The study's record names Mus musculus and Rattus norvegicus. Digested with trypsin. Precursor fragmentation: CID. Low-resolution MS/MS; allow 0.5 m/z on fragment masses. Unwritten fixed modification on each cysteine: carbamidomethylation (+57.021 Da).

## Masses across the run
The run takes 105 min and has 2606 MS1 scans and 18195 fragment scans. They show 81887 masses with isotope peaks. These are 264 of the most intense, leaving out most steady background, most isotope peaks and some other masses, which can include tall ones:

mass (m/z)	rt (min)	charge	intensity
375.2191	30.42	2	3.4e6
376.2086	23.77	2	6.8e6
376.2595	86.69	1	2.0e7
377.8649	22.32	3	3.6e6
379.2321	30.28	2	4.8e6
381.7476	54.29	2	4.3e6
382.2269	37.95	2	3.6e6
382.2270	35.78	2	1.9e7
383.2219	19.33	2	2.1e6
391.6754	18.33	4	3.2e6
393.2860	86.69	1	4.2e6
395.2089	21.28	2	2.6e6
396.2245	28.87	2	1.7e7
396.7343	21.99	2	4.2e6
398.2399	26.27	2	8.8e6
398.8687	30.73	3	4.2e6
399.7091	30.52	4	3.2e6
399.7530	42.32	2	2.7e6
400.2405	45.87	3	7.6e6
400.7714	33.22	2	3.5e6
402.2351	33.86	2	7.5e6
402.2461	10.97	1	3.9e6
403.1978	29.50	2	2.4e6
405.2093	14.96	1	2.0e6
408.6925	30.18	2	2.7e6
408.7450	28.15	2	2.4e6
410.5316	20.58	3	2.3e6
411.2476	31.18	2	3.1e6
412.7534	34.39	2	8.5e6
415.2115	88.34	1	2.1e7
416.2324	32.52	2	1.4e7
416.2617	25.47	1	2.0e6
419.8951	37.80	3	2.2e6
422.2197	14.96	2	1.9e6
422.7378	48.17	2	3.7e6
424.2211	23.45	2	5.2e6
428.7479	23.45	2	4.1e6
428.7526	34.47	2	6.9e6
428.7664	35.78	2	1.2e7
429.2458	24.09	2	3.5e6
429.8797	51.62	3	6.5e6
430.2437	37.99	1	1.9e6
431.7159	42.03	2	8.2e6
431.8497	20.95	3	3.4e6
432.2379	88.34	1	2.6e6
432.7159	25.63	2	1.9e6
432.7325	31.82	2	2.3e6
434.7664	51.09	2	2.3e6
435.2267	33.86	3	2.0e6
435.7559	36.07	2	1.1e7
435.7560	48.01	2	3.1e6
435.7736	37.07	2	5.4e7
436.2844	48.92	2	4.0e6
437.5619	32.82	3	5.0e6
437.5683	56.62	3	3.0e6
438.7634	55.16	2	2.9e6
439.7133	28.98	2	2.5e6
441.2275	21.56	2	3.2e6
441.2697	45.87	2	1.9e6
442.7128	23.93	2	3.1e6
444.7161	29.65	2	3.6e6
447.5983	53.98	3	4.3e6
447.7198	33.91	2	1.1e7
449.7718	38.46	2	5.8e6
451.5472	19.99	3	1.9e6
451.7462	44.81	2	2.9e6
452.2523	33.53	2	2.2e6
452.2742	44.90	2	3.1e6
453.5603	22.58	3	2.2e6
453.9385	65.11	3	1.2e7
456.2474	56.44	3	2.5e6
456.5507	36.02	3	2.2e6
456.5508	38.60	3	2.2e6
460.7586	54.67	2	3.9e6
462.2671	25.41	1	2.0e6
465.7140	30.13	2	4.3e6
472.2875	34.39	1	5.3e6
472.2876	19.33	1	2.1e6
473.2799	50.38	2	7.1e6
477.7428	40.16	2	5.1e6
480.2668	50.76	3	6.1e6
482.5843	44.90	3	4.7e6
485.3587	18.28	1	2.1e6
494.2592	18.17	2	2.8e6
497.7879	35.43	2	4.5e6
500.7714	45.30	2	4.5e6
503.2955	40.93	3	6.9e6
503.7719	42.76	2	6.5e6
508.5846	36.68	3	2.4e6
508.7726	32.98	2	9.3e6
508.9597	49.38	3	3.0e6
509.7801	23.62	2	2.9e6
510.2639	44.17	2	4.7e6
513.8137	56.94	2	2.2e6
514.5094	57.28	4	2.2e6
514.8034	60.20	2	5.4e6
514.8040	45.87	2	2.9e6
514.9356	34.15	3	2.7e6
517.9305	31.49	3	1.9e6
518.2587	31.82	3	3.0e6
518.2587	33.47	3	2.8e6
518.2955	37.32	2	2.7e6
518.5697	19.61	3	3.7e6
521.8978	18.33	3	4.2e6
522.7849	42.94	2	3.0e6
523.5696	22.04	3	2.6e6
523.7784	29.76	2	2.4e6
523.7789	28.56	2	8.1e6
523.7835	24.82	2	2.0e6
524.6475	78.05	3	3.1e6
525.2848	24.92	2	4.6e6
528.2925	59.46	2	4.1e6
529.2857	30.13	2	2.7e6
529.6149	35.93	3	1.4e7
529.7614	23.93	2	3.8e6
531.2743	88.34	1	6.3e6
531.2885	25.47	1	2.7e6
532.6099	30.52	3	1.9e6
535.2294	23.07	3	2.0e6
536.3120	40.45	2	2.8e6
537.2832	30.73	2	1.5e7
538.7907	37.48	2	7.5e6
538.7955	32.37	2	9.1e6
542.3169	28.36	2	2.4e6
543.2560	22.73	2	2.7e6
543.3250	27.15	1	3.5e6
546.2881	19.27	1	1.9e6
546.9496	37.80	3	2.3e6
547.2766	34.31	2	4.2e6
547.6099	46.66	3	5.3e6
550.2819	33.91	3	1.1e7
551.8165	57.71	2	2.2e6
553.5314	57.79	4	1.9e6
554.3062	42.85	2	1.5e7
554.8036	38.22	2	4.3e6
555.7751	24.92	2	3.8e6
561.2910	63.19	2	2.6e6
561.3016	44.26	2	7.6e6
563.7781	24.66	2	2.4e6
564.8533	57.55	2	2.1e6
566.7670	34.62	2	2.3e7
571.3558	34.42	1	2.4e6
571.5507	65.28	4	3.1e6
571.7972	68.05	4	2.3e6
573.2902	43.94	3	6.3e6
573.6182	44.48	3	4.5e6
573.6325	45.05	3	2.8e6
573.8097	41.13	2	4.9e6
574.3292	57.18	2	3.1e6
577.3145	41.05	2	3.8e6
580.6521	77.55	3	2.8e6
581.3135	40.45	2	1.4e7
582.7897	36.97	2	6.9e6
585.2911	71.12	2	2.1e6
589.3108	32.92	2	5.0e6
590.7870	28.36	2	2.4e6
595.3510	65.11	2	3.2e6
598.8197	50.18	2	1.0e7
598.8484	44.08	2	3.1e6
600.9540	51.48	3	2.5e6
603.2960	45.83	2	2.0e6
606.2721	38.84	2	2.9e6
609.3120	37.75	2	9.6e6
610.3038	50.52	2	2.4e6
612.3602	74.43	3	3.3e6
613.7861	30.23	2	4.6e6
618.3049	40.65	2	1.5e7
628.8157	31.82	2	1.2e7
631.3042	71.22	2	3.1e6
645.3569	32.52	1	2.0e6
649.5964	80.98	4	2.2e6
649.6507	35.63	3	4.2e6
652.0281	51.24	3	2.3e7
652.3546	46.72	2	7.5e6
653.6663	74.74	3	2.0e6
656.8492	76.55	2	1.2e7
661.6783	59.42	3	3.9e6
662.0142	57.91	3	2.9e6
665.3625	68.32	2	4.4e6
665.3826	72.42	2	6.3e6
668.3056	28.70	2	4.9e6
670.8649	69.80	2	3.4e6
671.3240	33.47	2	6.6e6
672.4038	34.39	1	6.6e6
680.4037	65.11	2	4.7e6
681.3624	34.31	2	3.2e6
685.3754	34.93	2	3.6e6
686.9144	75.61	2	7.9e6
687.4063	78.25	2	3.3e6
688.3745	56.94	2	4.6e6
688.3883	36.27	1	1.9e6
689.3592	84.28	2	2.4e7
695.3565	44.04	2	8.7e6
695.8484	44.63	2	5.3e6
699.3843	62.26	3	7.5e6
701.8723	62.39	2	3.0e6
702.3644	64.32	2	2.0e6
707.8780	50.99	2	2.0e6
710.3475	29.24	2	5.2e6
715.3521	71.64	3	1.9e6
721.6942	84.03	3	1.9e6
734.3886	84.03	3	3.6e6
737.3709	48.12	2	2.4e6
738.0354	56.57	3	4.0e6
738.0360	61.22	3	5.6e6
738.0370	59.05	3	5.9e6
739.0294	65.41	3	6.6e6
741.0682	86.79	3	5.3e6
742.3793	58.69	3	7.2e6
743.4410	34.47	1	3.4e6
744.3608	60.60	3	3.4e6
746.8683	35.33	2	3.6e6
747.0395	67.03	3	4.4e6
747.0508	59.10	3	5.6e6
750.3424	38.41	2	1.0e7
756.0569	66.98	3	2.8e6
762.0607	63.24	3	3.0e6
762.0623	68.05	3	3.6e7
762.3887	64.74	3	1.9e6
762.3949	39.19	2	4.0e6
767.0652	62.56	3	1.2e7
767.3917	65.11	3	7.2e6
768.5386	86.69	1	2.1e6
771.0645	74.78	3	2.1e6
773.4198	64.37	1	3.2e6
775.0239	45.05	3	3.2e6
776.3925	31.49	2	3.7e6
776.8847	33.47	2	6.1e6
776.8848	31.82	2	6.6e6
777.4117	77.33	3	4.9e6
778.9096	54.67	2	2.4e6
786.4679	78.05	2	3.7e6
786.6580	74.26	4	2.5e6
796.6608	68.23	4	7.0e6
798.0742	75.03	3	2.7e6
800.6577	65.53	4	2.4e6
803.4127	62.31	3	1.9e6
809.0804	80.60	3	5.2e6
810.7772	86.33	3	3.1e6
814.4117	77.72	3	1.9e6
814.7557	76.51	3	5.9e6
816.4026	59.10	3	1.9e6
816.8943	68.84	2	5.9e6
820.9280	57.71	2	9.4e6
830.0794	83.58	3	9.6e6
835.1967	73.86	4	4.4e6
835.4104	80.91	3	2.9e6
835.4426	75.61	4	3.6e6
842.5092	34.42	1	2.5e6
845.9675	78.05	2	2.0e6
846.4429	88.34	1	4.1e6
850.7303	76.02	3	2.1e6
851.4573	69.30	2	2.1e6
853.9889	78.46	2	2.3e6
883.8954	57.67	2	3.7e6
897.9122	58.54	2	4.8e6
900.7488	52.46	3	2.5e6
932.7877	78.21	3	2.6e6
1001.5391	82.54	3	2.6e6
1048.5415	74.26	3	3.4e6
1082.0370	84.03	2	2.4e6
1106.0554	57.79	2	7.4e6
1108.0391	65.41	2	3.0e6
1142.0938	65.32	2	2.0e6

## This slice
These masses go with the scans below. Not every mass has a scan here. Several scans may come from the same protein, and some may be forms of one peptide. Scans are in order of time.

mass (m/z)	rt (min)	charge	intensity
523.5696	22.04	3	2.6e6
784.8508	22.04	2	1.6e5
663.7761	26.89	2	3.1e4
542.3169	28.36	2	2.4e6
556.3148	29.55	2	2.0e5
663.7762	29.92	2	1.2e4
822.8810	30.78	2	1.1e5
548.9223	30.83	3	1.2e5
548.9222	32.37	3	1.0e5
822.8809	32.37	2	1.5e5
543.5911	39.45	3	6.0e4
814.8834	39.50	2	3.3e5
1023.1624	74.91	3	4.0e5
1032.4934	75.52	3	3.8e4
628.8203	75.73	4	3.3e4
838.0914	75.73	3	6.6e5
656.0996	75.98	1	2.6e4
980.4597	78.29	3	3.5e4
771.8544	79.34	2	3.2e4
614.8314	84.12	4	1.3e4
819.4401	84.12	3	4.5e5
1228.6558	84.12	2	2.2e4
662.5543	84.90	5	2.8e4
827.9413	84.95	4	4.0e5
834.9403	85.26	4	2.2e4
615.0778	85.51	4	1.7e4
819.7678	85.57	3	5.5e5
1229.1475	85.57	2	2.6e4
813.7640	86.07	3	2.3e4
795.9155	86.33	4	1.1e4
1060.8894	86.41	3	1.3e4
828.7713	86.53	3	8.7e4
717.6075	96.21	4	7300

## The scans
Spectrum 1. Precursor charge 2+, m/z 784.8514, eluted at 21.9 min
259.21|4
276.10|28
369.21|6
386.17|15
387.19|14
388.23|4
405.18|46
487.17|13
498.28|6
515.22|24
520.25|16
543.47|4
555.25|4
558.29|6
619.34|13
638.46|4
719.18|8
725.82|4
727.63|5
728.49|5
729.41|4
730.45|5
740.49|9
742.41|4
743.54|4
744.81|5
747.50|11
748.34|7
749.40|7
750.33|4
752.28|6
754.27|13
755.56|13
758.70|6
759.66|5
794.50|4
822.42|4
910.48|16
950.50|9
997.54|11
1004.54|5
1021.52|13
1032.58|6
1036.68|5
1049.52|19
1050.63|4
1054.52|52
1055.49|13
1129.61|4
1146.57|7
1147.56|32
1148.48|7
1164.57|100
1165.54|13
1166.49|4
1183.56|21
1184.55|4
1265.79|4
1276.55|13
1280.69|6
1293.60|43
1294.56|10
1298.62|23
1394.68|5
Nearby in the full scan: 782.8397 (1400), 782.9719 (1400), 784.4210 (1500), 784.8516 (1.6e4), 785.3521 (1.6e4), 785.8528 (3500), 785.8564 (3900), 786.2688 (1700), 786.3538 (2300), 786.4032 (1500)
Marked peaks:
276.10	y2+ +TR
405.18	y3+ +E
520.25	y4+ +D
619.34	y5+ +V
747.50	y6+ +Q
910.48	y7+ +Y
997.54	y8+ +S
1054.52	y9+ +G
1183.56	y10+ +E
1298.62	y11+ +D
386.17	b3+ +NRD
515.22	b4+ +E
822.42	b7+ +GSY
950.50	b8+ +Q
1049.52	b9+ +V
1164.57	b10+ +D
1293.60	b11+ +E
1394.68	b12+ +T
259.21	y2-NH3+
730.45	y6-NH3+
1280.69	y11-H2O+
369.21	b3-NH3+
498.28	b4-NH3+
555.25	b5-NH3+
1032.58	b9-NH3+
1146.57	b10-H2O+
1147.56	b10-NH3+
1276.55	b11-NH3+
487.17	a4+
1021.52	a9+
1050.63	b9+ iso1
1055.49	y9+ iso1
1148.48	b10-NH3+ iso1
1184.55	y10+ iso1
1294.56	b11+ iso1
Candidate peptides:
1) NRDEGSYQVDETR (prob. 99%)
Source protein: Neurexin-3 (Nrxn3, Q6P9K9)

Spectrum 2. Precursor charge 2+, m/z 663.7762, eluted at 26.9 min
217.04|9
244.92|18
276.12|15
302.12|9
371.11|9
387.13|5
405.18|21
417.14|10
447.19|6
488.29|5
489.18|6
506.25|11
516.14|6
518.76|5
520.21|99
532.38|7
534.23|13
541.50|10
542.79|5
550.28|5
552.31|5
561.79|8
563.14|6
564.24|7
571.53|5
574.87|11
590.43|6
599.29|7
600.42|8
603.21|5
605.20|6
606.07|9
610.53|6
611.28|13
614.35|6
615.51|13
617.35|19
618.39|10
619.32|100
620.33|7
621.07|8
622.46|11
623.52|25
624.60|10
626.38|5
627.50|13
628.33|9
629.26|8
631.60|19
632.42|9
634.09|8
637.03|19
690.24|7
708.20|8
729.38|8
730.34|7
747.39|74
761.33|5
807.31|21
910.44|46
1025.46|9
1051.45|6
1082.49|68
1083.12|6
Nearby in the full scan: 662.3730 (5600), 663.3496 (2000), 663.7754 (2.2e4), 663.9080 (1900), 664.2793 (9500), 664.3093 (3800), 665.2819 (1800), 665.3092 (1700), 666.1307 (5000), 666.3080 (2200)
Compared with scan 1, this peptide measures about 242.15 Da lighter. Shared peaks include that scan's y2+, y3+, y4+, y5+, y6+ and y7+. Moved by the same mass: scan 1's b8+ to 708.20 (b6+ here), b9+ to 807.31 (b7+ here), b11+ to 1051.45 (b9+ here).
Marked peaks:
276.12	y2+ +TR
405.18	y3+ +E
520.21	y4+ +D
619.32	y5+ +V
747.39	y6+ +Q
910.44	y7+ +Y
1025.46	y8+ +S[Formyl]
1082.49	y9+ +G
302.12	b3+ +DEG
417.14	b4+ +S[Formyl]
708.20	b6+ +YQ
807.31	b7+ +V
1051.45	b9+ +DE
387.13	y3-H2O+
729.38	y6-H2O+
690.24	b6-H2O+
217.04	a2+
620.33	y5+ iso1
Candidate peptides:
1) DEGS[Formyl]YQVDETR (prob. 90%)
Source protein: Neurexin-3 (Nrxn3, Q6P9K9)

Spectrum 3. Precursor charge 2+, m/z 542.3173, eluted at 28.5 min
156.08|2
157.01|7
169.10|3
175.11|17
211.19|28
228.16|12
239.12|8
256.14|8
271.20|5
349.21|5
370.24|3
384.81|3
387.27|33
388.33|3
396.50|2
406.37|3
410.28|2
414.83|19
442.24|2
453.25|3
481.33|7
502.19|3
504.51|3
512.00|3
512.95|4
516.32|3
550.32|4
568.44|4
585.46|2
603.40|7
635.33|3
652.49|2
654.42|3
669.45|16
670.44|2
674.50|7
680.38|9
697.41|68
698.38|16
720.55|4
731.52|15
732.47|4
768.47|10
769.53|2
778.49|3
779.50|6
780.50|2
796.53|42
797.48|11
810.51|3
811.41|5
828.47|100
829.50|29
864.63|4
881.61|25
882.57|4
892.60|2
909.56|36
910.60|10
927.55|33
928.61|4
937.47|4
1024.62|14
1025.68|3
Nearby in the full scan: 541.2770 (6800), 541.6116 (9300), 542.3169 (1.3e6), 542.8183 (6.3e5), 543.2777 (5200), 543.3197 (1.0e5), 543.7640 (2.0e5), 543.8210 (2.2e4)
Marked peaks:
175.11	y1+ +R
387.27	y3+ +VI
516.32	y4+ +E
603.40	y5+ +S
674.50	y6+ +A
731.52	y7+ +G
828.47	y8+ +P
414.83	y8++
927.55	y9+ +V
256.14	b2+ +RV
410.28	b4+ +PG
481.33	b5+ +A
568.44	b6+ +S
697.41	b7+ +E
796.53	b8+ +V
909.56	b9+ +I
271.20	y2-NH3+
370.24	y3-NH3+
585.46	y5-H2O+
810.51	y8-H2O+
811.41	y8-NH3+
239.12	b2-NH3+
550.32	b6-H2O+
680.38	b7-NH3+
778.49	b8-H2O+
779.50	b8-NH3+
892.60	b9-NH3+
228.16	a2+
669.45	a7+
768.47	a8+
881.61	a9+
388.33	y3+ iso1
698.38	b7+ iso1
732.47	y7+ iso1
780.50	b8-NH3+ iso1
797.48	b8+ iso1
829.50	y8+ iso1
910.60	b9+ iso1
928.61	y9+ iso1
Candidate peptides:
1) RVPGASEVIR (prob. 99%)
Source protein: Neurexin-3 (Nrxn3, Q6P9K9)

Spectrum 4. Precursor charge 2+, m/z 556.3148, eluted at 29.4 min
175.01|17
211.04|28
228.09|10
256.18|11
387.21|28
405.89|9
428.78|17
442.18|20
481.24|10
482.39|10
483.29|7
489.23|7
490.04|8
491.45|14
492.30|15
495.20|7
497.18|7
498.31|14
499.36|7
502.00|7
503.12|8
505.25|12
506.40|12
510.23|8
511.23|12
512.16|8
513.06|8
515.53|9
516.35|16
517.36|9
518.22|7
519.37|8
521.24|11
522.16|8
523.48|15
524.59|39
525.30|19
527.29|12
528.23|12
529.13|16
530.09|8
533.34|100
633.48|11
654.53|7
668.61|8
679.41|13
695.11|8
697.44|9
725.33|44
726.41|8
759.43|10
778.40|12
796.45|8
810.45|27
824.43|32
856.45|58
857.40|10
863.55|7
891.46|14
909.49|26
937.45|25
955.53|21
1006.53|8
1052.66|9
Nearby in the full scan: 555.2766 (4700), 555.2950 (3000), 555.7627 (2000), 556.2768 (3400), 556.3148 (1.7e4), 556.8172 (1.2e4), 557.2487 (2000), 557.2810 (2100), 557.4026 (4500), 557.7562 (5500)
Against scan 3, this peptide measures about 27.99 Da heavier. Shared peaks include that scan's b2+, b5+, y1+, y3+ and y4+. Shifted by that mass: scan 3's b7+ to 725.33, b8+ to 824.43, b9+ to 937.45, y7+ to 759.43, y8+ to 856.45.
Marked peaks:
175.01	y1+ +R
387.21	y3+ +VI
516.35	y4+ +E
759.43	y7+ +GAS[Formyl]
856.45	y8+ +P
428.78	y8++
955.53	y9+ +V
256.18	b2+ +RV
481.24	b5+ +PGA
725.33	b7+ +S[Formyl]E
824.43	b8+ +V
937.45	b9+ +I
498.31	y4-H2O+
228.09	a2+
796.45	a8+
909.49	a9+
726.41	b7+ iso1
857.40	y8+ iso1
Candidate peptides:
1) RVPGAS[Formyl]EVIR (prob. 90%)
Source protein: Neurexin-3 (Nrxn3, Q6P9K9)

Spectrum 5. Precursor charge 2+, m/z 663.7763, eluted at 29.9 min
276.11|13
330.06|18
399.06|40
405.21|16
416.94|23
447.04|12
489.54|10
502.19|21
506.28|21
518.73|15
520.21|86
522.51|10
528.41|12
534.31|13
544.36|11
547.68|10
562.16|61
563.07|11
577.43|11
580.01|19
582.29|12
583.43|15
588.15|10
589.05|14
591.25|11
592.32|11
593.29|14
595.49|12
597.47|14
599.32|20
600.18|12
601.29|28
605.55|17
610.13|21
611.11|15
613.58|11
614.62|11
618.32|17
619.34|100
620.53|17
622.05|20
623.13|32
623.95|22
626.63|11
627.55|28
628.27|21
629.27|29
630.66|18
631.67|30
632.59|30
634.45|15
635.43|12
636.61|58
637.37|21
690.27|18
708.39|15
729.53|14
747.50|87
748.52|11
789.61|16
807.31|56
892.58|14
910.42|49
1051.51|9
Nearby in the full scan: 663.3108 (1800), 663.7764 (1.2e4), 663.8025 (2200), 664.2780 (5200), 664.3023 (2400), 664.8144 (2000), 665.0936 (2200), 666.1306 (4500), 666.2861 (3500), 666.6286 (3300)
The same precursor as scan 2, but 3 min later. A modification may sit on another residue here, which would move the fragments between the two sites. Shared peaks include scan 2's b7+, b9+, y2+, y3+, y4+, y5+, y6+ and y7+.
Marked peaks:
276.11	y2+ +TR
405.21	y3+ +E
520.21	y4+ +D
619.34	y5+ +V
747.50	y6+ +Q
910.42	y7+ +Y
592.32	y10++ +EGS
330.06	b3+ +[Formyl]-DEG
807.31	b7+
1051.51	b9+ +DE
502.19	y4-H2O+
601.29	y5-H2O+
399.06	b4-H2O+
562.16	b5-H2O+
690.27	b6-H2O+
563.07	b5-H2O+ iso1
620.53	y5+ iso1
748.52	y6+ iso1
Candidate peptides:
1) [Formyl]-DEGSYQVDETR (prob. 90%)
Source protein: Neurexin-3 (Nrxn3, Q6P9K9)

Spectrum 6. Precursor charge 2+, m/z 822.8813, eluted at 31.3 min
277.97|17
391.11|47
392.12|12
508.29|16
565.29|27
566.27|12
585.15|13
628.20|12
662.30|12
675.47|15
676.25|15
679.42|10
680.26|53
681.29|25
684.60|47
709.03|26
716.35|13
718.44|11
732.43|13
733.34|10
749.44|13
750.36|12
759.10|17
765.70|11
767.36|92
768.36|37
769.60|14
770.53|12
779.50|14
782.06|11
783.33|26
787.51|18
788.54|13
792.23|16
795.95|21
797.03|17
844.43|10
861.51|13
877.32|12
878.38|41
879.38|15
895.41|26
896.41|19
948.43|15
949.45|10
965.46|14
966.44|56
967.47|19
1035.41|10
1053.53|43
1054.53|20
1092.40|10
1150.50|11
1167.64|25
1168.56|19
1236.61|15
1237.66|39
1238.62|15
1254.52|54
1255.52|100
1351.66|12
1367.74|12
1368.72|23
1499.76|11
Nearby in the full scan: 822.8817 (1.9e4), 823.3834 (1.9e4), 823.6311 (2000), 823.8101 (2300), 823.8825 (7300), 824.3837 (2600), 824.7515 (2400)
Marked peaks:
508.29	y4+
565.29	y5+ +G
680.26	y6+ +N[Deamidated]
767.36	y7+ +S
895.41	y8+ +Q
966.44	y9+ +A
1053.53	y10+ +S
1167.64	y11+ +N
1254.52	y12+ +S
1367.74	y13+ +I
684.60	y13++
277.97	b2+ +NY
391.11	b3+ +I
679.42	b6+ +SNS
878.38	b8+ +AQ
965.46	b9+ +S
1351.66	b13+
1150.50	y11-NH3+
662.30	b6-NH3+ or y6-H2O+
948.43	b9-NH3+ or y9-H2O+
392.12	b3+ iso1
566.27	y5+ iso1
681.29	y6+ iso1
768.36	y7+ iso1
879.38	b8+ iso1
896.41	y8+ iso1
967.47	y9+ iso1
1054.53	y10+ iso1
1168.56	y11+ iso1
Candidate peptides:
1) NYISNSAQSN[Deamidated]GTLM[Oxidation]K (prob. 95%)
Source protein: Neurexin-3 (Nrxn3, Q6P9K9)

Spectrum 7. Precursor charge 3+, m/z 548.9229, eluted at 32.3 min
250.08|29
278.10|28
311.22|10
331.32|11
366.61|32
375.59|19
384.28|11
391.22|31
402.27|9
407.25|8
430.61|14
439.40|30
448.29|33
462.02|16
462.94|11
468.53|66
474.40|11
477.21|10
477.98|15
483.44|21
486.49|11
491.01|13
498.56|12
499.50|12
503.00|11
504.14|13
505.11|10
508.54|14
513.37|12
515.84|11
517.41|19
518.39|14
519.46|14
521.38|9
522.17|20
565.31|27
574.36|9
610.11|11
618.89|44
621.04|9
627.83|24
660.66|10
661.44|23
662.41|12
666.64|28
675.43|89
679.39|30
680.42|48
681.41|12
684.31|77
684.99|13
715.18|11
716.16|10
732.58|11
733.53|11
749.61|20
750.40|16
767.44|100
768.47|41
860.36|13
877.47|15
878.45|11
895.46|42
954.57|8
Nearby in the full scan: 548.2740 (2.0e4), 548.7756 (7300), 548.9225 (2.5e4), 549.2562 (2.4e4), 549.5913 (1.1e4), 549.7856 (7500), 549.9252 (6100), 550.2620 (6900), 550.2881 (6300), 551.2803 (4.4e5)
Same neutral mass as scan 6, in a different charge state. Shared peaks include that scan's b2+, b3+, b6+, y5+, y6+, y7+, y8+ and y13++.
Marked peaks:
407.25	y3+ +LM[Oxidation]K
565.31	y5+ +GT
680.42	y6+ +N[Deamidated]
767.44	y7+ +S
384.28	y7++
895.46	y8+ +Q
448.29	y8++
627.83	y12++
684.31	y13++ +I
278.10	b2+ +NY
391.22	b3+ +I
679.39	b6+ +SNS
483.44	b9++ +AQS
574.36	b5-H2O+
681.41	y6+ iso1
768.47	y7+ iso1
Candidate peptides:
1) NYISNSAQSN[Deamidated]GTLM[Oxidation]K (prob. 98%)
Source protein: Neurexin-3 (Nrxn3, Q6P9K9)

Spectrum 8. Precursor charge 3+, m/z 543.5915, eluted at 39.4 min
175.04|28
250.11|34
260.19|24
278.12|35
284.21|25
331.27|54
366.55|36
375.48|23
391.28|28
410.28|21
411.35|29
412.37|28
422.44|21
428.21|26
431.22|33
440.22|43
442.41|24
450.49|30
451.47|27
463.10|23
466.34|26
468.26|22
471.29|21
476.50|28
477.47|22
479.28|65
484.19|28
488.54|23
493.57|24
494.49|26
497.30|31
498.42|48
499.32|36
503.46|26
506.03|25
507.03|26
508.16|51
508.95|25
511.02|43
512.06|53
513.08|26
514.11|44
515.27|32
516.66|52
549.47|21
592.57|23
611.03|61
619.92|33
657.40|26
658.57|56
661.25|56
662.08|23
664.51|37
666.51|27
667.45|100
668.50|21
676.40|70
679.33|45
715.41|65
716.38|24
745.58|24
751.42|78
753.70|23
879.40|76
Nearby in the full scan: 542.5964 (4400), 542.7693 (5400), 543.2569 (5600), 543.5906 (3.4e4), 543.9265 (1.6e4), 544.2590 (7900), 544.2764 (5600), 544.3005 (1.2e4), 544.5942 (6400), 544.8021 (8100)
Against scan 7, the neutral mass is about 15.99 Da lighter. Shared peaks include scan 7's b6+. Shifted by that mass: scan 7's y3+ to 391.28, y7+ to 751.42, y8+ to 879.40.
Marked peaks:
391.28	y3+ +LMK
751.42	y7+
879.40	y8+ +Q
679.33	b6+
250.11	a2+
260.19	y2-H2O+ or b2-H2O+
278.12	y2+ or b2+
619.92	y12++ or b12++
667.45	b13-H2O++ or y13-H2O++
676.40	y13++ or b13++
Candidate peptides:
1) NYISNSAQSN[Deamidated]GTLMK (prob. 98%)
Source protein: Neurexin-3 (Nrxn3, Q6P9K9)

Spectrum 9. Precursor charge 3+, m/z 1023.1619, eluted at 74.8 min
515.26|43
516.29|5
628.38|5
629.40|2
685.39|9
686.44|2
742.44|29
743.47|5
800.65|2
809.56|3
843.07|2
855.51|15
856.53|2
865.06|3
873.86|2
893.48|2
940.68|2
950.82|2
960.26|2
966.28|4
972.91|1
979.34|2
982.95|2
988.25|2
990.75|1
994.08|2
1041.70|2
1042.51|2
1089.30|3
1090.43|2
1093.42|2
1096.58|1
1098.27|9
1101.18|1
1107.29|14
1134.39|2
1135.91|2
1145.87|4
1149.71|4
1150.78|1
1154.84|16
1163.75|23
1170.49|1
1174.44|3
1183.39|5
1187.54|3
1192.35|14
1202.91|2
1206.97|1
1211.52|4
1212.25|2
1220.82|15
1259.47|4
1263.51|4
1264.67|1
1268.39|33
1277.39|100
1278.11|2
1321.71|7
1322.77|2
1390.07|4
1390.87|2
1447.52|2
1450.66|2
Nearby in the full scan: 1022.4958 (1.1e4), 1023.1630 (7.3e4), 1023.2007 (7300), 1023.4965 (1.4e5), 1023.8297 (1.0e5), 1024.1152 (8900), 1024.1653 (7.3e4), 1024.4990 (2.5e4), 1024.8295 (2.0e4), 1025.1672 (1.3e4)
Marked peaks:
515.26	y4+
628.38	y5+ +L
685.39	y6+ +G
742.44	y7+ +G
855.51	y8+ +L
1149.71	y10+ +MY
1321.71	y12+ +GD
1450.66	y13+ +E
809.56	b15++
960.26	b18++ +EGD
1107.29	b20++ +MY
1163.75	b21++ +L
1192.35	b22++ +G
1220.82	b23++ +G
1277.39	b24++ +L
1390.07	b26++ +PE
865.06	b16-H2O++
1098.27	b20-H2O++
1154.84	b21-H2O++
1268.39	b24-H2O++
516.29	y4+ iso1
629.40	y5+ iso1
686.44	y6+ iso1
856.53	y8+ iso1
1150.78	y10+ iso1
1322.77	y12+ iso1
Candidate peptides:
1) RTPFTASGESEILDLEGDMYLGGLPENR (prob. 90%)
Source protein: Neurexin-3 (Nrxn3, Q6P9K9)

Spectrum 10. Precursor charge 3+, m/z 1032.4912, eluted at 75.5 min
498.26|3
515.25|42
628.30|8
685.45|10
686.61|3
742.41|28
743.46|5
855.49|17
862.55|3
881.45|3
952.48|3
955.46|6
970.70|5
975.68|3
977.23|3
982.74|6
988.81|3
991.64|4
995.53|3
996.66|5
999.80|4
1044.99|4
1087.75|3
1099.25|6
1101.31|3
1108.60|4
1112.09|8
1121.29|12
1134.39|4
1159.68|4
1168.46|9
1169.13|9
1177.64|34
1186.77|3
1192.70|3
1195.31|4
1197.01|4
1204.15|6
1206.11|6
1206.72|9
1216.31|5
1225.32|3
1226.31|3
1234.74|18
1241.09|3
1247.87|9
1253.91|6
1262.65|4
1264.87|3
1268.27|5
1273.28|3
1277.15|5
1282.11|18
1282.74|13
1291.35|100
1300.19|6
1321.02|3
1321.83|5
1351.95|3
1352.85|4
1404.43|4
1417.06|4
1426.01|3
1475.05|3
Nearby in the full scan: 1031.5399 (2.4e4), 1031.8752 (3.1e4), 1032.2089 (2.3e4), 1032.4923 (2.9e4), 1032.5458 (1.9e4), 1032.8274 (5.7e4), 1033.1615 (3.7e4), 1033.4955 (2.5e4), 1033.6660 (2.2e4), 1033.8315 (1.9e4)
Marked peaks:
515.25	y4+
628.30	y5+ +L
685.45	y6+ +G
742.41	y7+ +G
855.49	y8+ +L
1121.29	b20++
1177.64	b21++ +L
1206.11	b22++ +G
1234.74	b23++ +G
1291.35	b24++ +L
498.26	y4-NH3+
1112.09	b20-H2O++
1168.46	b21-H2O++
1282.11	b24-H2O++
686.61	y6+ iso1
743.46	y7+ iso1
Candidate peptides:
1) [Formyl]-RTPFTASGESEILDLEGDMYLGGLPENR (prob. 25%)
2) another sequence or form (prob. 75%)
Source protein: Neurexin-3 (Nrxn3, Q6P9K9), if the peptide is right

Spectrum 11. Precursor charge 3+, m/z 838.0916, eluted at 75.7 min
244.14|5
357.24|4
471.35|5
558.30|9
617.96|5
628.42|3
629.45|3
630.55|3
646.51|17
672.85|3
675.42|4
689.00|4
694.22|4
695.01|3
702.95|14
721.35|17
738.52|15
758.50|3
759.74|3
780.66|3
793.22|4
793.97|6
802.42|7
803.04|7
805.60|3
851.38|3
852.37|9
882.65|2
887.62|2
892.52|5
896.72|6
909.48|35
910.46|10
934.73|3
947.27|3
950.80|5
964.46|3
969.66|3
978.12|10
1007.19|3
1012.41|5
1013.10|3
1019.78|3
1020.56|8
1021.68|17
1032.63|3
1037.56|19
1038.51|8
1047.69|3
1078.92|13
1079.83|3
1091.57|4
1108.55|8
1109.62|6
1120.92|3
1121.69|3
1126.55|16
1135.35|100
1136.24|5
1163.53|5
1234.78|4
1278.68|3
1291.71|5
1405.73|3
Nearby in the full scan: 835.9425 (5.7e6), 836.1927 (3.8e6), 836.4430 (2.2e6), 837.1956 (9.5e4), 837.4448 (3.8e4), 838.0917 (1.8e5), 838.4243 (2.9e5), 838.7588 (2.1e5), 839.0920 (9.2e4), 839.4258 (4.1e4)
Marked peaks:
244.14	y2+ +PK
357.24	y3+ +L
471.35	y4+ +N
558.30	y5+ +S
721.35	y6+ +Y
852.37	y7+ +M
909.48	y8+ +G
1037.56	y9+ +Q
1108.55	y10+ +A
1278.68	y12+ +GL
675.42	y13++ +A
1032.63	b9+
1163.53	b10+ +M
617.96	b11++ +A
1291.71	b12+ +G
646.51	b12++
702.95	b13++ +L
738.52	b14++ +A
802.42	b15++ +Q
978.12	b18++ +GMY
1021.68	b19++ +S
1078.92	b20++ +N
1135.35	b21++ +L
1091.57	y10-NH3+
851.38	b8-H2O+
1126.55	b21-NH3++ or b21-H2O++
910.46	y8+ iso1
1038.51	y9+ iso1
1109.62	y10+ iso1
Candidate peptides:
1) NLDLKGDLYMAGLAQGMYSNLPK (prob. 99%)
Source protein: Neurexin-3 (Nrxn3, Q6P9K9)

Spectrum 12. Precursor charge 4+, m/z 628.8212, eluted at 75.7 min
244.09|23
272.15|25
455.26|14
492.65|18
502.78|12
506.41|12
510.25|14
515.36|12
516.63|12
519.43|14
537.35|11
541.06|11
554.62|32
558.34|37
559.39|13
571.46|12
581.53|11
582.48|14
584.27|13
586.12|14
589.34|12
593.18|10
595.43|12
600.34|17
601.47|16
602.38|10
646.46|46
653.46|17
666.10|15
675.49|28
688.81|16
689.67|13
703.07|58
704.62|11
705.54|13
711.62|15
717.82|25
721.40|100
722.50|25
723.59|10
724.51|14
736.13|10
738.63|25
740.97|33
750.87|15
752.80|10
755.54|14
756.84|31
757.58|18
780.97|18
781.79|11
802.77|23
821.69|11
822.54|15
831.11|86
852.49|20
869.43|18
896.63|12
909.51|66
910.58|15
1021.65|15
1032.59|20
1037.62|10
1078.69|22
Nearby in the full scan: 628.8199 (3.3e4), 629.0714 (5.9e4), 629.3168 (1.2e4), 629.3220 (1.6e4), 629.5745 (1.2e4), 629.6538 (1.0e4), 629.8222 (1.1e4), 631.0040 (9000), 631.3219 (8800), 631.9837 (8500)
The same neutral mass as scan 11, in a different charge state and at about the same time. Shared peaks include scan 11's b20++, y2+, y5+, y6+, y7+, y8+, y9+ and y13++.
Marked peaks:
244.09	y2+ +PK
558.34	y5+ +SNL
721.40	y6+ +Y
852.49	y7+ +M
909.51	y8+ +G
455.26	y8++
1037.62	y9+ +Q
519.43	y9++
675.49	y13++
740.97	y14++ +M
869.43	b8+
1032.59	b9+ +Y
582.48	b10++ +M
646.46	b12++ +AG
703.07	b13++ +L
738.63	b14++ +A
831.11	b16++ +QG
896.63	b17++ +M
1021.65	b19++ +YS
1078.69	b20++ +N
559.39	y5+ iso1
722.50	y6+ iso1
910.58	y8+ iso1
Candidate peptides:
1) NLDLKGDLYMAGLAQGMYSNLPK (prob. 99%)
Source protein: Neurexin-3 (Nrxn3, Q6P9K9)

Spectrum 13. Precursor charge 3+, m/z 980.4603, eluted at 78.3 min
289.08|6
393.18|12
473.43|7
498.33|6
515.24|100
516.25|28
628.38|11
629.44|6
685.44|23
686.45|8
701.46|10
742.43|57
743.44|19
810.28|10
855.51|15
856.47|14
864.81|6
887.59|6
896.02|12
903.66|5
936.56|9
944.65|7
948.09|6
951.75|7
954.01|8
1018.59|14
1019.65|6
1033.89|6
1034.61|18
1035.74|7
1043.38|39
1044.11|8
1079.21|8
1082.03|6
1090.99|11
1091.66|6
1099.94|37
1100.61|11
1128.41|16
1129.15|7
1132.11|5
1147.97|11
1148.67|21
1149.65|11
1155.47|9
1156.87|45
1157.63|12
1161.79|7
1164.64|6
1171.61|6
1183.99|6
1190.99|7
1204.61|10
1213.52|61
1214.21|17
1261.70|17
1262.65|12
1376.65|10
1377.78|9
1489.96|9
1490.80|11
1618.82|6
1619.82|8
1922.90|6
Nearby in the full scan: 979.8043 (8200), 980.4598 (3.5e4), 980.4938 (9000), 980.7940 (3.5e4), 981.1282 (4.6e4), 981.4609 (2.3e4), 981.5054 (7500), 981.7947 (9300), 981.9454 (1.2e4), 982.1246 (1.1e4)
Marked peaks:
289.08	y2+ +NR
515.24	y4+ +PE
628.38	y5+ +L
685.44	y6+ +G
742.43	y7+ +G
855.51	y8+ +L
1018.59	y9+ +Y
1149.65	y10+ +M
1148.67	b11+
1376.65	b13+ +LD
1618.82	b15+ +LE
810.28	b15++
896.02	b17++ +GD
1043.38	b19++ +MY
1099.94	b20++ +L
1128.41	b21++ +G
1156.87	b22++ +G
1213.52	b23++ +L
498.33	y4-NH3+
1261.70	b12+ or b24++
516.25	y4+ iso1
629.44	y5+ iso1
686.45	y6+ iso1
743.44	y7+ iso1
1019.65	y9+ iso1
1377.78	b13+ iso1
Candidate peptides:
1) [Formyl]-TPFTASGESEILDLEGDMYLGGLPENR (prob. 35%)
2) TPFTASGES[Formyl]EILDLEGDMYLGGLPENR (prob. 20%)
3) TPFTAS[Formyl]GESEILDLEGDMYLGGLPENR (prob. 20%)
4) T[Formyl]PFTASGESEILDLEGDMYLGGLPENR (prob. 10%)
5) another sequence or form (prob. 15%)
Source protein: Neurexin-3 (Nrxn3, Q6P9K9), if the peptide is right

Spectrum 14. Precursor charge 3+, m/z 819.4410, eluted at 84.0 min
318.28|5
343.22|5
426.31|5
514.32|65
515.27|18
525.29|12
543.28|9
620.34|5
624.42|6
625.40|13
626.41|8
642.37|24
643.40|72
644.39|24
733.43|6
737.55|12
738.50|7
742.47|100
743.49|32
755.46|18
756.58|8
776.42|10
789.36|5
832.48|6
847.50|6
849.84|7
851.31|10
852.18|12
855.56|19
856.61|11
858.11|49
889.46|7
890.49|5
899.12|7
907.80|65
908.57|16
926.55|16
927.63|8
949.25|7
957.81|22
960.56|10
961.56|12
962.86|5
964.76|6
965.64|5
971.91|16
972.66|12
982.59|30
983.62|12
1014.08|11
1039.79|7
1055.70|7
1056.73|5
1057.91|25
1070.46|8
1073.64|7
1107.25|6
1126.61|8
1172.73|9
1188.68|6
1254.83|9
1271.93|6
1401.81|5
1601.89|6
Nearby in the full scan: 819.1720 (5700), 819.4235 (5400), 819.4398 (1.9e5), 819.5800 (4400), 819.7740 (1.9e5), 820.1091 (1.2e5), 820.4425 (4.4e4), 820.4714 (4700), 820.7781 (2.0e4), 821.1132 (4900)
Marked peaks:
318.28	y3+ +NGK
514.32	y5+ +PV
643.40	y6+ +E
742.47	y7+ +V
855.56	y8+ +I
926.55	y9+ +A
1055.70	y10+ +E
851.31	y17++
957.81	y19++ +VI
1014.08	y20++ +L
1057.91	y21++ +S
1107.25	y22++ +V
343.22	b4+
543.28	b6+ +SL
642.37	b7+ +V
755.46	b8+ +I
982.59	b10+ +NL
1126.61	b12+ +GS
1254.83	b14+ +GA
1401.81	b15+ +F
1601.89	b17+ +EA
858.11	b18++ +I
971.91	b20++ +VE
625.40	y6-H2O+
525.29	b6-H2O+
624.42	b7-H2O+
907.80	b19++ or y18++
515.27	y5+ iso1
644.39	y6+ iso1
743.49	y7+ iso1
756.58	b8+ iso1
856.61	y8+ iso1
927.63	y9+ iso1
983.62	b10+ iso1
1056.73	y10+ iso1
Candidate peptides:
1) DGAVSLVINLGSGAFEAIVEPVNGK (prob. 99%)
Source protein: Neurexin-3 (Nrxn3, Q6P9K9)

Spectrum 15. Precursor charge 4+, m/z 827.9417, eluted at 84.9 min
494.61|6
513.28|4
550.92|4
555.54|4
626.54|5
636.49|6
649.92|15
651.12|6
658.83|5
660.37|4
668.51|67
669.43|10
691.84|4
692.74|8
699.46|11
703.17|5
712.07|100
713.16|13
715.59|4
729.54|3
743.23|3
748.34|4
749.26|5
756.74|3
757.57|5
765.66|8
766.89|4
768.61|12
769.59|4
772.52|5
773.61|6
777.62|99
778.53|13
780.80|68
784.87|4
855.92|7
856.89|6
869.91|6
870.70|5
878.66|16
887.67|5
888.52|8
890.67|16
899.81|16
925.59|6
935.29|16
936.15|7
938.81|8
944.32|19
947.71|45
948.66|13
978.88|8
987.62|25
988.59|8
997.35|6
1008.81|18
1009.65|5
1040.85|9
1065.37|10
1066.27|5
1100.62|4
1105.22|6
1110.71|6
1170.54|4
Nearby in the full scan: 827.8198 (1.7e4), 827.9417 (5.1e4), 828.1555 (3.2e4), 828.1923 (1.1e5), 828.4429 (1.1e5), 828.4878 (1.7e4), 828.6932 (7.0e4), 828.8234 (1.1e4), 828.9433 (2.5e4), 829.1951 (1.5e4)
Marked peaks:
925.59	y9+
1110.71	y11+ +GQ
668.51	y13++ +PQ
712.07	y14++ +S
777.62	y15++ +M
890.67	y17++ +LL
947.71	y18++ +N
1040.85	y20++ +SV
1105.22	y21++ +E
513.28	b4+
660.37	b5+ +F
773.61	b6+ +L
888.52	b7+ +D
1100.62	b9+ +VL
765.66	b13++
878.66	b15++ +LL
944.32	b16++ +M
768.61	y15-H2O++
935.29	b16-H2O++
987.62	b8+ or b17++
Candidate peptides:
1) RNELFLDVLESVNLLMSPQGQVLSAHVSGR (prob. 99%)
Source protein: AP-2 complex subunit mu (Ap2m1, P84091)

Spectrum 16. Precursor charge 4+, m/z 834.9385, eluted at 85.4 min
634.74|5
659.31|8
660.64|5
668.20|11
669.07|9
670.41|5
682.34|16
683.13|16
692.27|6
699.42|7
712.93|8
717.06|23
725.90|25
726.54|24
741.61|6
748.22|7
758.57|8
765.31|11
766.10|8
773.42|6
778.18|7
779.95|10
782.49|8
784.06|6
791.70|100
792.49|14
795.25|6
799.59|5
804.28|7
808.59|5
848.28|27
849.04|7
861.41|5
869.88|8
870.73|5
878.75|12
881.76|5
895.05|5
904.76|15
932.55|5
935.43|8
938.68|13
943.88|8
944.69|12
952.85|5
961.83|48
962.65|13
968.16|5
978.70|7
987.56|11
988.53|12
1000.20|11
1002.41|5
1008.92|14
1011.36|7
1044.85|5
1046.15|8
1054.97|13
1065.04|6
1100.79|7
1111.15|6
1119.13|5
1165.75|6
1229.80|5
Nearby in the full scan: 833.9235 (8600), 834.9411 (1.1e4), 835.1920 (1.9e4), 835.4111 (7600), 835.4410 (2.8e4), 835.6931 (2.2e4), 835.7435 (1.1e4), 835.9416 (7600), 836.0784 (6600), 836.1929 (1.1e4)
Marked peaks:
682.34	y13++
725.90	y14++ +S
791.70	y15++ +M
848.28	y16++ +L
904.76	y17++ +L
961.83	y18++ +N
1119.13	y21++ +ESV
773.42	b6+
1229.80	b10+
765.31	b13++ +SVN
878.75	b15++ +LL
943.88	b16++ +M
987.56	b8+ or b17++
Candidate peptides:
1) RNELFLDVLESVNLLMSPQGQVLSAHVS[Formyl]GR (prob. 15%)
2) RNELFLDVLESVNLLMSPQGQVLS[Formyl]AHVSGR (prob. 15%)
3) another sequence or form (prob. 70%)
Source protein: AP-2 complex subunit mu (Ap2m1, P84091), if the peptide is right

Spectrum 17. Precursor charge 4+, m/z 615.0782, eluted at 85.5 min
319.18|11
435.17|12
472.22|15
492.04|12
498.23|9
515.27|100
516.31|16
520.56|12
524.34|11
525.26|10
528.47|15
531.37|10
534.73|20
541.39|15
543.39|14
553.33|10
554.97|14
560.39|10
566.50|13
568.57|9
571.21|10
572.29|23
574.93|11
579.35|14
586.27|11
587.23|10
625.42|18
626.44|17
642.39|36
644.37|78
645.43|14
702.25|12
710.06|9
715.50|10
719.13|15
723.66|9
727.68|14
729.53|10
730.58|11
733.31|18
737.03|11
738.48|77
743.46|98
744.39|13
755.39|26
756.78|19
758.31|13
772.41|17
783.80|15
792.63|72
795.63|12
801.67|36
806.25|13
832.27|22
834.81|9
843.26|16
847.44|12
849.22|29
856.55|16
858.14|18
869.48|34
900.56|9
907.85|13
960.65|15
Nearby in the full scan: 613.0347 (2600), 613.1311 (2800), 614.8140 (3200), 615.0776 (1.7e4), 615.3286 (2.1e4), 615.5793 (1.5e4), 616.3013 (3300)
Compared with scan 14, the neutral mass is about 0.98 Da heavier. The peaks in common include scan 14's b6+, b7+, b8+ and b18++.
Marked peaks:
319.18	y3+ +N[Deamidated]GK
515.27	y5+ +PV
644.37	y6+ +E
743.46	y7+ +V
856.55	y8+ +I
710.06	y14++
738.48	y15++ +G
543.39	b6+
642.39	b7+ +V
755.39	b8+ +I
869.48	b9+ +N
801.67	b17++
858.14	b18++ +I
792.63	b17-H2O++
516.31	y5+ iso1
645.43	y6+ iso1
744.39	y7+ iso1
Candidate peptides:
1) DGAVSLVINLGSGAFEAIVEPVN[Deamidated]GK (prob. 95%)
Source protein: Neurexin-3 (Nrxn3, Q6P9K9)

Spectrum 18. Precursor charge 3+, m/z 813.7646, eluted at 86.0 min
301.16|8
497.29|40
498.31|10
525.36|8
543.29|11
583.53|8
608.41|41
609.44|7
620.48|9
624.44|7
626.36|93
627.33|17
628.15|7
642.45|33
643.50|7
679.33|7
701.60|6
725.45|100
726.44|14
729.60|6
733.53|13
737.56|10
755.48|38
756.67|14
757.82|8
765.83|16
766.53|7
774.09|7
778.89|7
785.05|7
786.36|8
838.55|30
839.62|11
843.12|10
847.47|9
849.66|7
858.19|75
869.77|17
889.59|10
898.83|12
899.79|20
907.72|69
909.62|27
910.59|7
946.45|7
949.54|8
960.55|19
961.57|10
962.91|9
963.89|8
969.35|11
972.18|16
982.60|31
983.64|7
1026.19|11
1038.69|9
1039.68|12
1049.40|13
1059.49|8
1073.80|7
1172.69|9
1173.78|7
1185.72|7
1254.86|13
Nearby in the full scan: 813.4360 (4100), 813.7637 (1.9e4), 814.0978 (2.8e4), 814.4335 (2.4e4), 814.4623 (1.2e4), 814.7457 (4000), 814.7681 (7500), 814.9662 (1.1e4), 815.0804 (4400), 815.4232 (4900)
Against scan 14, this peptide measures about 17.03 Da lighter. The peaks in common include scan 14's b6+, b7+, b8+, b10+, b14+, b18++ and b20++. Shifted by that mass: scan 14's y3+ to 301.16, y5+ to 497.29, y6+ to 626.36, y7+ to 725.45, y8+ to 838.55.
Marked peaks:
301.16	y3+ +N[Ammonia-loss]GK
497.29	y5+ +PV
626.36	y6+ +E
725.45	y7+ +V
838.55	y8+ +I
909.62	y9+ +A
1038.69	y10+ +E
1185.72	y11+ +F
729.60	y15++
843.12	y17++ +NL
899.79	y18++ +I
1049.40	y21++ +SLV
543.29	b6+
642.45	b7+ +V
755.48	b8+ +I
982.60	b10+ +NL
1039.68	b11+ +G
1254.86	b14+ +SGA
765.83	b16++ +FE
858.19	b18++ +AI
907.72	b19++ +V
972.18	b20++ +E
608.41	y6-H2O+
525.36	b6-H2O+
624.44	b7-H2O+
737.56	b8-H2O+
583.53	b13-H2O++
498.31	y5+ iso1
627.33	y6+ iso1
643.50	b7+ iso1
726.44	y7+ iso1
756.67	b8+ iso1
839.62	y8+ iso1
910.59	y9+ iso1
983.64	b10+ iso1
Candidate peptides:
1) DGAVSLVINLGSGAFEAIVEPVN[Ammonia-loss]GK (prob. 70%)
2) another sequence or form (prob. 30%)
Source protein: Neurexin-3 (Nrxn3, Q6P9K9), if the peptide is right

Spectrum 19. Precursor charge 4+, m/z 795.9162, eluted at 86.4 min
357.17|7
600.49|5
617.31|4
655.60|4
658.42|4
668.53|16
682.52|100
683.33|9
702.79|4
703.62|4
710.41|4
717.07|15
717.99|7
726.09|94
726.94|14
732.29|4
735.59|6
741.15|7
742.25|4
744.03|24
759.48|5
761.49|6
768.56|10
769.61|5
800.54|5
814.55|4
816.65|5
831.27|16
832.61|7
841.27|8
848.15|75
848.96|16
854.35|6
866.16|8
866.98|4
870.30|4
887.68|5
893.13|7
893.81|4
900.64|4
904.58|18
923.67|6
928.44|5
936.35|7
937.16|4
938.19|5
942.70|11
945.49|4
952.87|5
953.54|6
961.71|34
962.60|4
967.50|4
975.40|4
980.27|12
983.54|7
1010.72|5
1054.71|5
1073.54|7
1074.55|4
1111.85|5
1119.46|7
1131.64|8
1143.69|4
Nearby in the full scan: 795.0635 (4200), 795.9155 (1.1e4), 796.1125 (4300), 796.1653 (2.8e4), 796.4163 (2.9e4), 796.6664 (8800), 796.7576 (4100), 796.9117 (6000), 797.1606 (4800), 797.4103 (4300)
Marked peaks:
741.15	y7+
854.35	y8+ +L
953.54	y9+ +V
682.52	y13++
726.09	y14++ +S
848.15	y16++ +LM
904.58	y17++ +L
961.71	y18++ +N
1054.71	y20++ +SV
980.27	y27+++
357.17	b3+ +NEL
617.31	b5+ +FL
732.29	b6+ +D
831.27	b7+ +V
1073.54	b9+ +LE
744.03	b13++
866.16	b15++ +LM
717.07	y14-H2O++
668.53	y19-H2O+++
742.25	y7+ iso1
1074.55	b9+ iso1
Candidate peptides:
1) NELFLDVLESVNLLMSPQGQVLSAHVS[Formyl]GR (prob. 40%)
2) NELFLDVLESVNLLMSPQGQVLS[Formyl]AHVSGR (prob. 40%)
3) another sequence or form (prob. 20%)
Source protein: AP-2 complex subunit mu (Ap2m1, P84091)

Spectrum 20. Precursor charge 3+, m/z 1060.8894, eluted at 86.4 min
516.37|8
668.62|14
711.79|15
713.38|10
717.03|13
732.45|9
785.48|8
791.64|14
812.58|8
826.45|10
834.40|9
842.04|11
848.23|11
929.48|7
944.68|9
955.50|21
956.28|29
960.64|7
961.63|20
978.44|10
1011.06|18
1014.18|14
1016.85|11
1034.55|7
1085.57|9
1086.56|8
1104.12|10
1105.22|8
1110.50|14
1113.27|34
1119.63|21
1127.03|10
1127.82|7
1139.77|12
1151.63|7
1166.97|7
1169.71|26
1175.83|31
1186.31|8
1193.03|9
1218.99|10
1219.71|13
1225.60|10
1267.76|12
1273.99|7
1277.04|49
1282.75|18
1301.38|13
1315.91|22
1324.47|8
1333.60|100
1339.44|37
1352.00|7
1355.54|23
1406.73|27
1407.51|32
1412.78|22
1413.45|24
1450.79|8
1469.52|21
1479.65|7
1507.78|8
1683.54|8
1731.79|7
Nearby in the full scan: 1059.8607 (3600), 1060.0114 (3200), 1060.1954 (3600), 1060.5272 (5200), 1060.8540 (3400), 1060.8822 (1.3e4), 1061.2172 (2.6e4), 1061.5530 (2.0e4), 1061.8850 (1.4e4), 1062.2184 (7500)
Marked peaks:
713.38	y7+
826.45	y8+ +L
1110.50	y11+ +GQV
1450.79	y14+ +S[Formyl]PQ
848.23	y16++ +LM
961.63	y18++ +NL
1011.06	y19++ +V
1175.83	y22++ +LES
1282.75	y24++ +DV
1339.44	y25++ +L
1412.78	y26++ +F
1469.52	y27++ +L
732.45	b6+
944.68	b8+ +VL
717.03	y14-H2O++
1355.54	b12-H2O+
668.62	y13++ or y19-H2O+++
791.64	y15++ or b14-H2O++
1225.60	y23++ or b22-H2O++
Candidate peptides:
1) NELFLDVLESVNLLMS[Formyl]PQGQVLSAHVSGR (prob. 80%)
2) another sequence or form (prob. 20%)
Source protein: AP-2 complex subunit mu (Ap2m1, P84091), if the peptide is right

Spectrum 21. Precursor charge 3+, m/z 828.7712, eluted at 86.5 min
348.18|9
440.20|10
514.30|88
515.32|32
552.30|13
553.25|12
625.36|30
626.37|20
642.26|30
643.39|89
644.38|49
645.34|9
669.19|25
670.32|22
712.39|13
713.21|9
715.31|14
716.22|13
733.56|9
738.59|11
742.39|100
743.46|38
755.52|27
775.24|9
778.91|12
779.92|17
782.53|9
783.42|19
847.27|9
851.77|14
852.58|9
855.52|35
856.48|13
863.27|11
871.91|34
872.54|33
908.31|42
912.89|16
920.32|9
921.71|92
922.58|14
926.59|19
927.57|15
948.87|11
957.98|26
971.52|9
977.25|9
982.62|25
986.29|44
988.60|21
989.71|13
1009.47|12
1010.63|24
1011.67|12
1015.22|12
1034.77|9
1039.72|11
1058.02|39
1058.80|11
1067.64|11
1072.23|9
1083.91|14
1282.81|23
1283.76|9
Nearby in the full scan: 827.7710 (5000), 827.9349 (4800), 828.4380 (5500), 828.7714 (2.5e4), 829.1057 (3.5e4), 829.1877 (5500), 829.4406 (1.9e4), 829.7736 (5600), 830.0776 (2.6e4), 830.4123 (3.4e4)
Marked peaks:
514.30	y5+
643.39	y6+ +E
742.39	y7+ +V
855.52	y8+ +I
926.59	y9+ +A
851.77	y17++
908.31	y18++ +I
783.42	b8+
1010.63	b10+ +NL
1067.64	b11+ +G
1282.81	b14+ +SGA
715.31	b15++ +F
779.92	b16++ +E
871.91	b18++ +AI
921.71	b19++ +V
986.29	b20++ +E
1034.77	b21++ +P
625.36	y6-H2O+
440.20	b5-H2O+
977.25	b20-H2O++
982.62	a10+
515.32	y5+ iso1
644.38	y6+ iso1
743.46	y7+ iso1
856.48	y8+ iso1
1011.67	b10+ iso1
1283.76	b14+ iso1
Candidate peptides:
1) DGAVS[Formyl]LVINLGSGAFEAIVEPVNGK (prob. 40%)
2) [Formyl]-DGAVSLVINLGSGAFEAIVEPVNGK (prob. 25%)
3) another sequence or form (prob. 35%)
Source protein: Neurexin-3 (Nrxn3, Q6P9K9), if the peptide is right

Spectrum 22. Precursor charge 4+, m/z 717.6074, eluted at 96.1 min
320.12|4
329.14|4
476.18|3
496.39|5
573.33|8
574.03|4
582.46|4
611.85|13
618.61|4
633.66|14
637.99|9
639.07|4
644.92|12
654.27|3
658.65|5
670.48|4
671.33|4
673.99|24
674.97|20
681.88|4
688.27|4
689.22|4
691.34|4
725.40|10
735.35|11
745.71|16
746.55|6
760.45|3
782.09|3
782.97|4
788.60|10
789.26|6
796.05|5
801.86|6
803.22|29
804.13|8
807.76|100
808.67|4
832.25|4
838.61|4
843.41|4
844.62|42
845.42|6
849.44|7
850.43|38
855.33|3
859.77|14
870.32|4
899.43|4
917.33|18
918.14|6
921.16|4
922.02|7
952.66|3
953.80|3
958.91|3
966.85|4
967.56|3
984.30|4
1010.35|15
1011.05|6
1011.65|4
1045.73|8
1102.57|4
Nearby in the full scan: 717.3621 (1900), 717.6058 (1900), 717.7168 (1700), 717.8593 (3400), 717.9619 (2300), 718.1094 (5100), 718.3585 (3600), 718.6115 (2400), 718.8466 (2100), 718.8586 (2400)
Marked peaks:
496.39	y4+
725.40	y6+ +ND
745.71	y13++
803.22	y14++ +N[Deamidated]
859.77	y15++ +L
917.33	y16++ +D
611.85	y16+++
644.92	y17+++ +V
1010.35	y18++ +S
673.99	y18+++
1045.73	y19++ +A
735.35	y20+++ +L
788.60	y21+++ +C
807.76	y22+++ +G
850.43	y23+++ +Q
320.12	b3+ +DGF
849.44	b8+
958.91	b18++
Candidate peptides:
1) DGFQGCLASVDLN[Deamidated]GRLPDLINDALHR (prob. 90%)
Source protein: Neurexin-3 (Nrxn3, Q6P9K9)

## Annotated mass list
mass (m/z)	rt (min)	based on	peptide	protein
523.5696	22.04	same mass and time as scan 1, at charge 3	NRDEGSYQVDETR	Nrxn3
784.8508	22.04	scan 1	NRDEGSYQVDETR	Nrxn3
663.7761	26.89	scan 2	DEGS[Formyl]YQVDETR	Nrxn3
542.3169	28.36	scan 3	RVPGASEVIR	Nrxn3
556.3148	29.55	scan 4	RVPGAS[Formyl]EVIR	Nrxn3
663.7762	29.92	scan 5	[Formyl]-DEGSYQVDETR	Nrxn3
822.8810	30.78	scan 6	NYISNSAQSN[Deamidated]GTLM[Oxidation]K	Nrxn3
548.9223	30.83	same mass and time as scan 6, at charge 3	NYISNSAQSN[Deamidated]GTLM[Oxidation]K	Nrxn3
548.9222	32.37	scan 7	NYISNSAQSN[Deamidated]GTLM[Oxidation]K	Nrxn3
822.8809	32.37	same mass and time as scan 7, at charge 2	NYISNSAQSN[Deamidated]GTLM[Oxidation]K	Nrxn3
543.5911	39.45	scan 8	NYISNSAQSN[Deamidated]GTLMK	Nrxn3
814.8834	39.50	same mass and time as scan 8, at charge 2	NYISNSAQSN[Deamidated]GTLMK	Nrxn3
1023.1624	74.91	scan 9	RTPFTASGESEILDLEGDMYLGGLPENR	Nrxn3
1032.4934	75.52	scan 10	[Formyl]-RTPFTASGESEILDLEGDMYLGGLPENR (only a guess)	Nrxn3, if the peptide is right
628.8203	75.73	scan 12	NLDLKGDLYMAGLAQGMYSNLPK	Nrxn3
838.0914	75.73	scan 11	NLDLKGDLYMAGLAQGMYSNLPK	Nrxn3
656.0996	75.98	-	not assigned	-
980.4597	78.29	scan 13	[Formyl]-TPFTASGESEILDLEGDMYLGGLPENR (only a guess)	Nrxn3, if the peptide is right
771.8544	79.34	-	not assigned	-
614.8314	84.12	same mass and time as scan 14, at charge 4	DGAVSLVINLGSGAFEAIVEPVNGK	Nrxn3
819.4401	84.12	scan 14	DGAVSLVINLGSGAFEAIVEPVNGK	Nrxn3
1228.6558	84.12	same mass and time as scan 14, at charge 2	DGAVSLVINLGSGAFEAIVEPVNGK	Nrxn3
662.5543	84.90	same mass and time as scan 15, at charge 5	RNELFLDVLESVNLLMSPQGQVLSAHVSGR	Ap2m1
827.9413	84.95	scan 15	RNELFLDVLESVNLLMSPQGQVLSAHVSGR	Ap2m1
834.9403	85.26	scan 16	RNELFLDVLESVNLLMSPQGQVLSAHVS[Formyl]GR (only a guess)	Ap2m1, if the peptide is right
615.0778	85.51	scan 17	DGAVSLVINLGSGAFEAIVEPVN[Deamidated]GK	Nrxn3
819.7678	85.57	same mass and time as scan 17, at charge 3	DGAVSLVINLGSGAFEAIVEPVN[Deamidated]GK	Nrxn3
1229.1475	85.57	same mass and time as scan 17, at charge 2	DGAVSLVINLGSGAFEAIVEPVN[Deamidated]GK	Nrxn3
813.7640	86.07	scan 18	DGAVSLVINLGSGAFEAIVEPVN[Ammonia-loss]GK (uncertain)	Nrxn3, if the peptide is right
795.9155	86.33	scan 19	NELFLDVLESVNLLMSPQGQVLSAHVS[Formyl]GR (site uncertain)	Ap2m1
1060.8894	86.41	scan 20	NELFLDVLESVNLLMS[Formyl]PQGQVLSAHVSGR (uncertain)	Ap2m1, if the peptide is right
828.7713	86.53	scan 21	DGAVS[Formyl]LVINLGSGAFEAIVEPVNGK (only a guess)	Nrxn3, if the peptide is right
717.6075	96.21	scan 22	DGFQGCLASVDLN[Deamidated]GRLPDLINDALHR	Nrxn3

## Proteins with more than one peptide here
- Scans 1, 2, 3, 4, 5, 6, 7, 8, 9, 11, 12, 14, 17 and 22: 8 peptides of Neurexin-3 (Nrxn3, Q6P9K9). These scans cover residues 312-336, 562-589, 985-1007, 1013-1038, 1481-1490 and 1522-1549 of its 1571 residues. Scans 10, 13, 18 and 21 may belong here too.
- Scans 15 and 19: 2 peptides of AP-2 complex subunit mu (Ap2m1, P84091). These scans cover residues 170-199 of its 435 residues. Scans 16 and 20 may belong here too.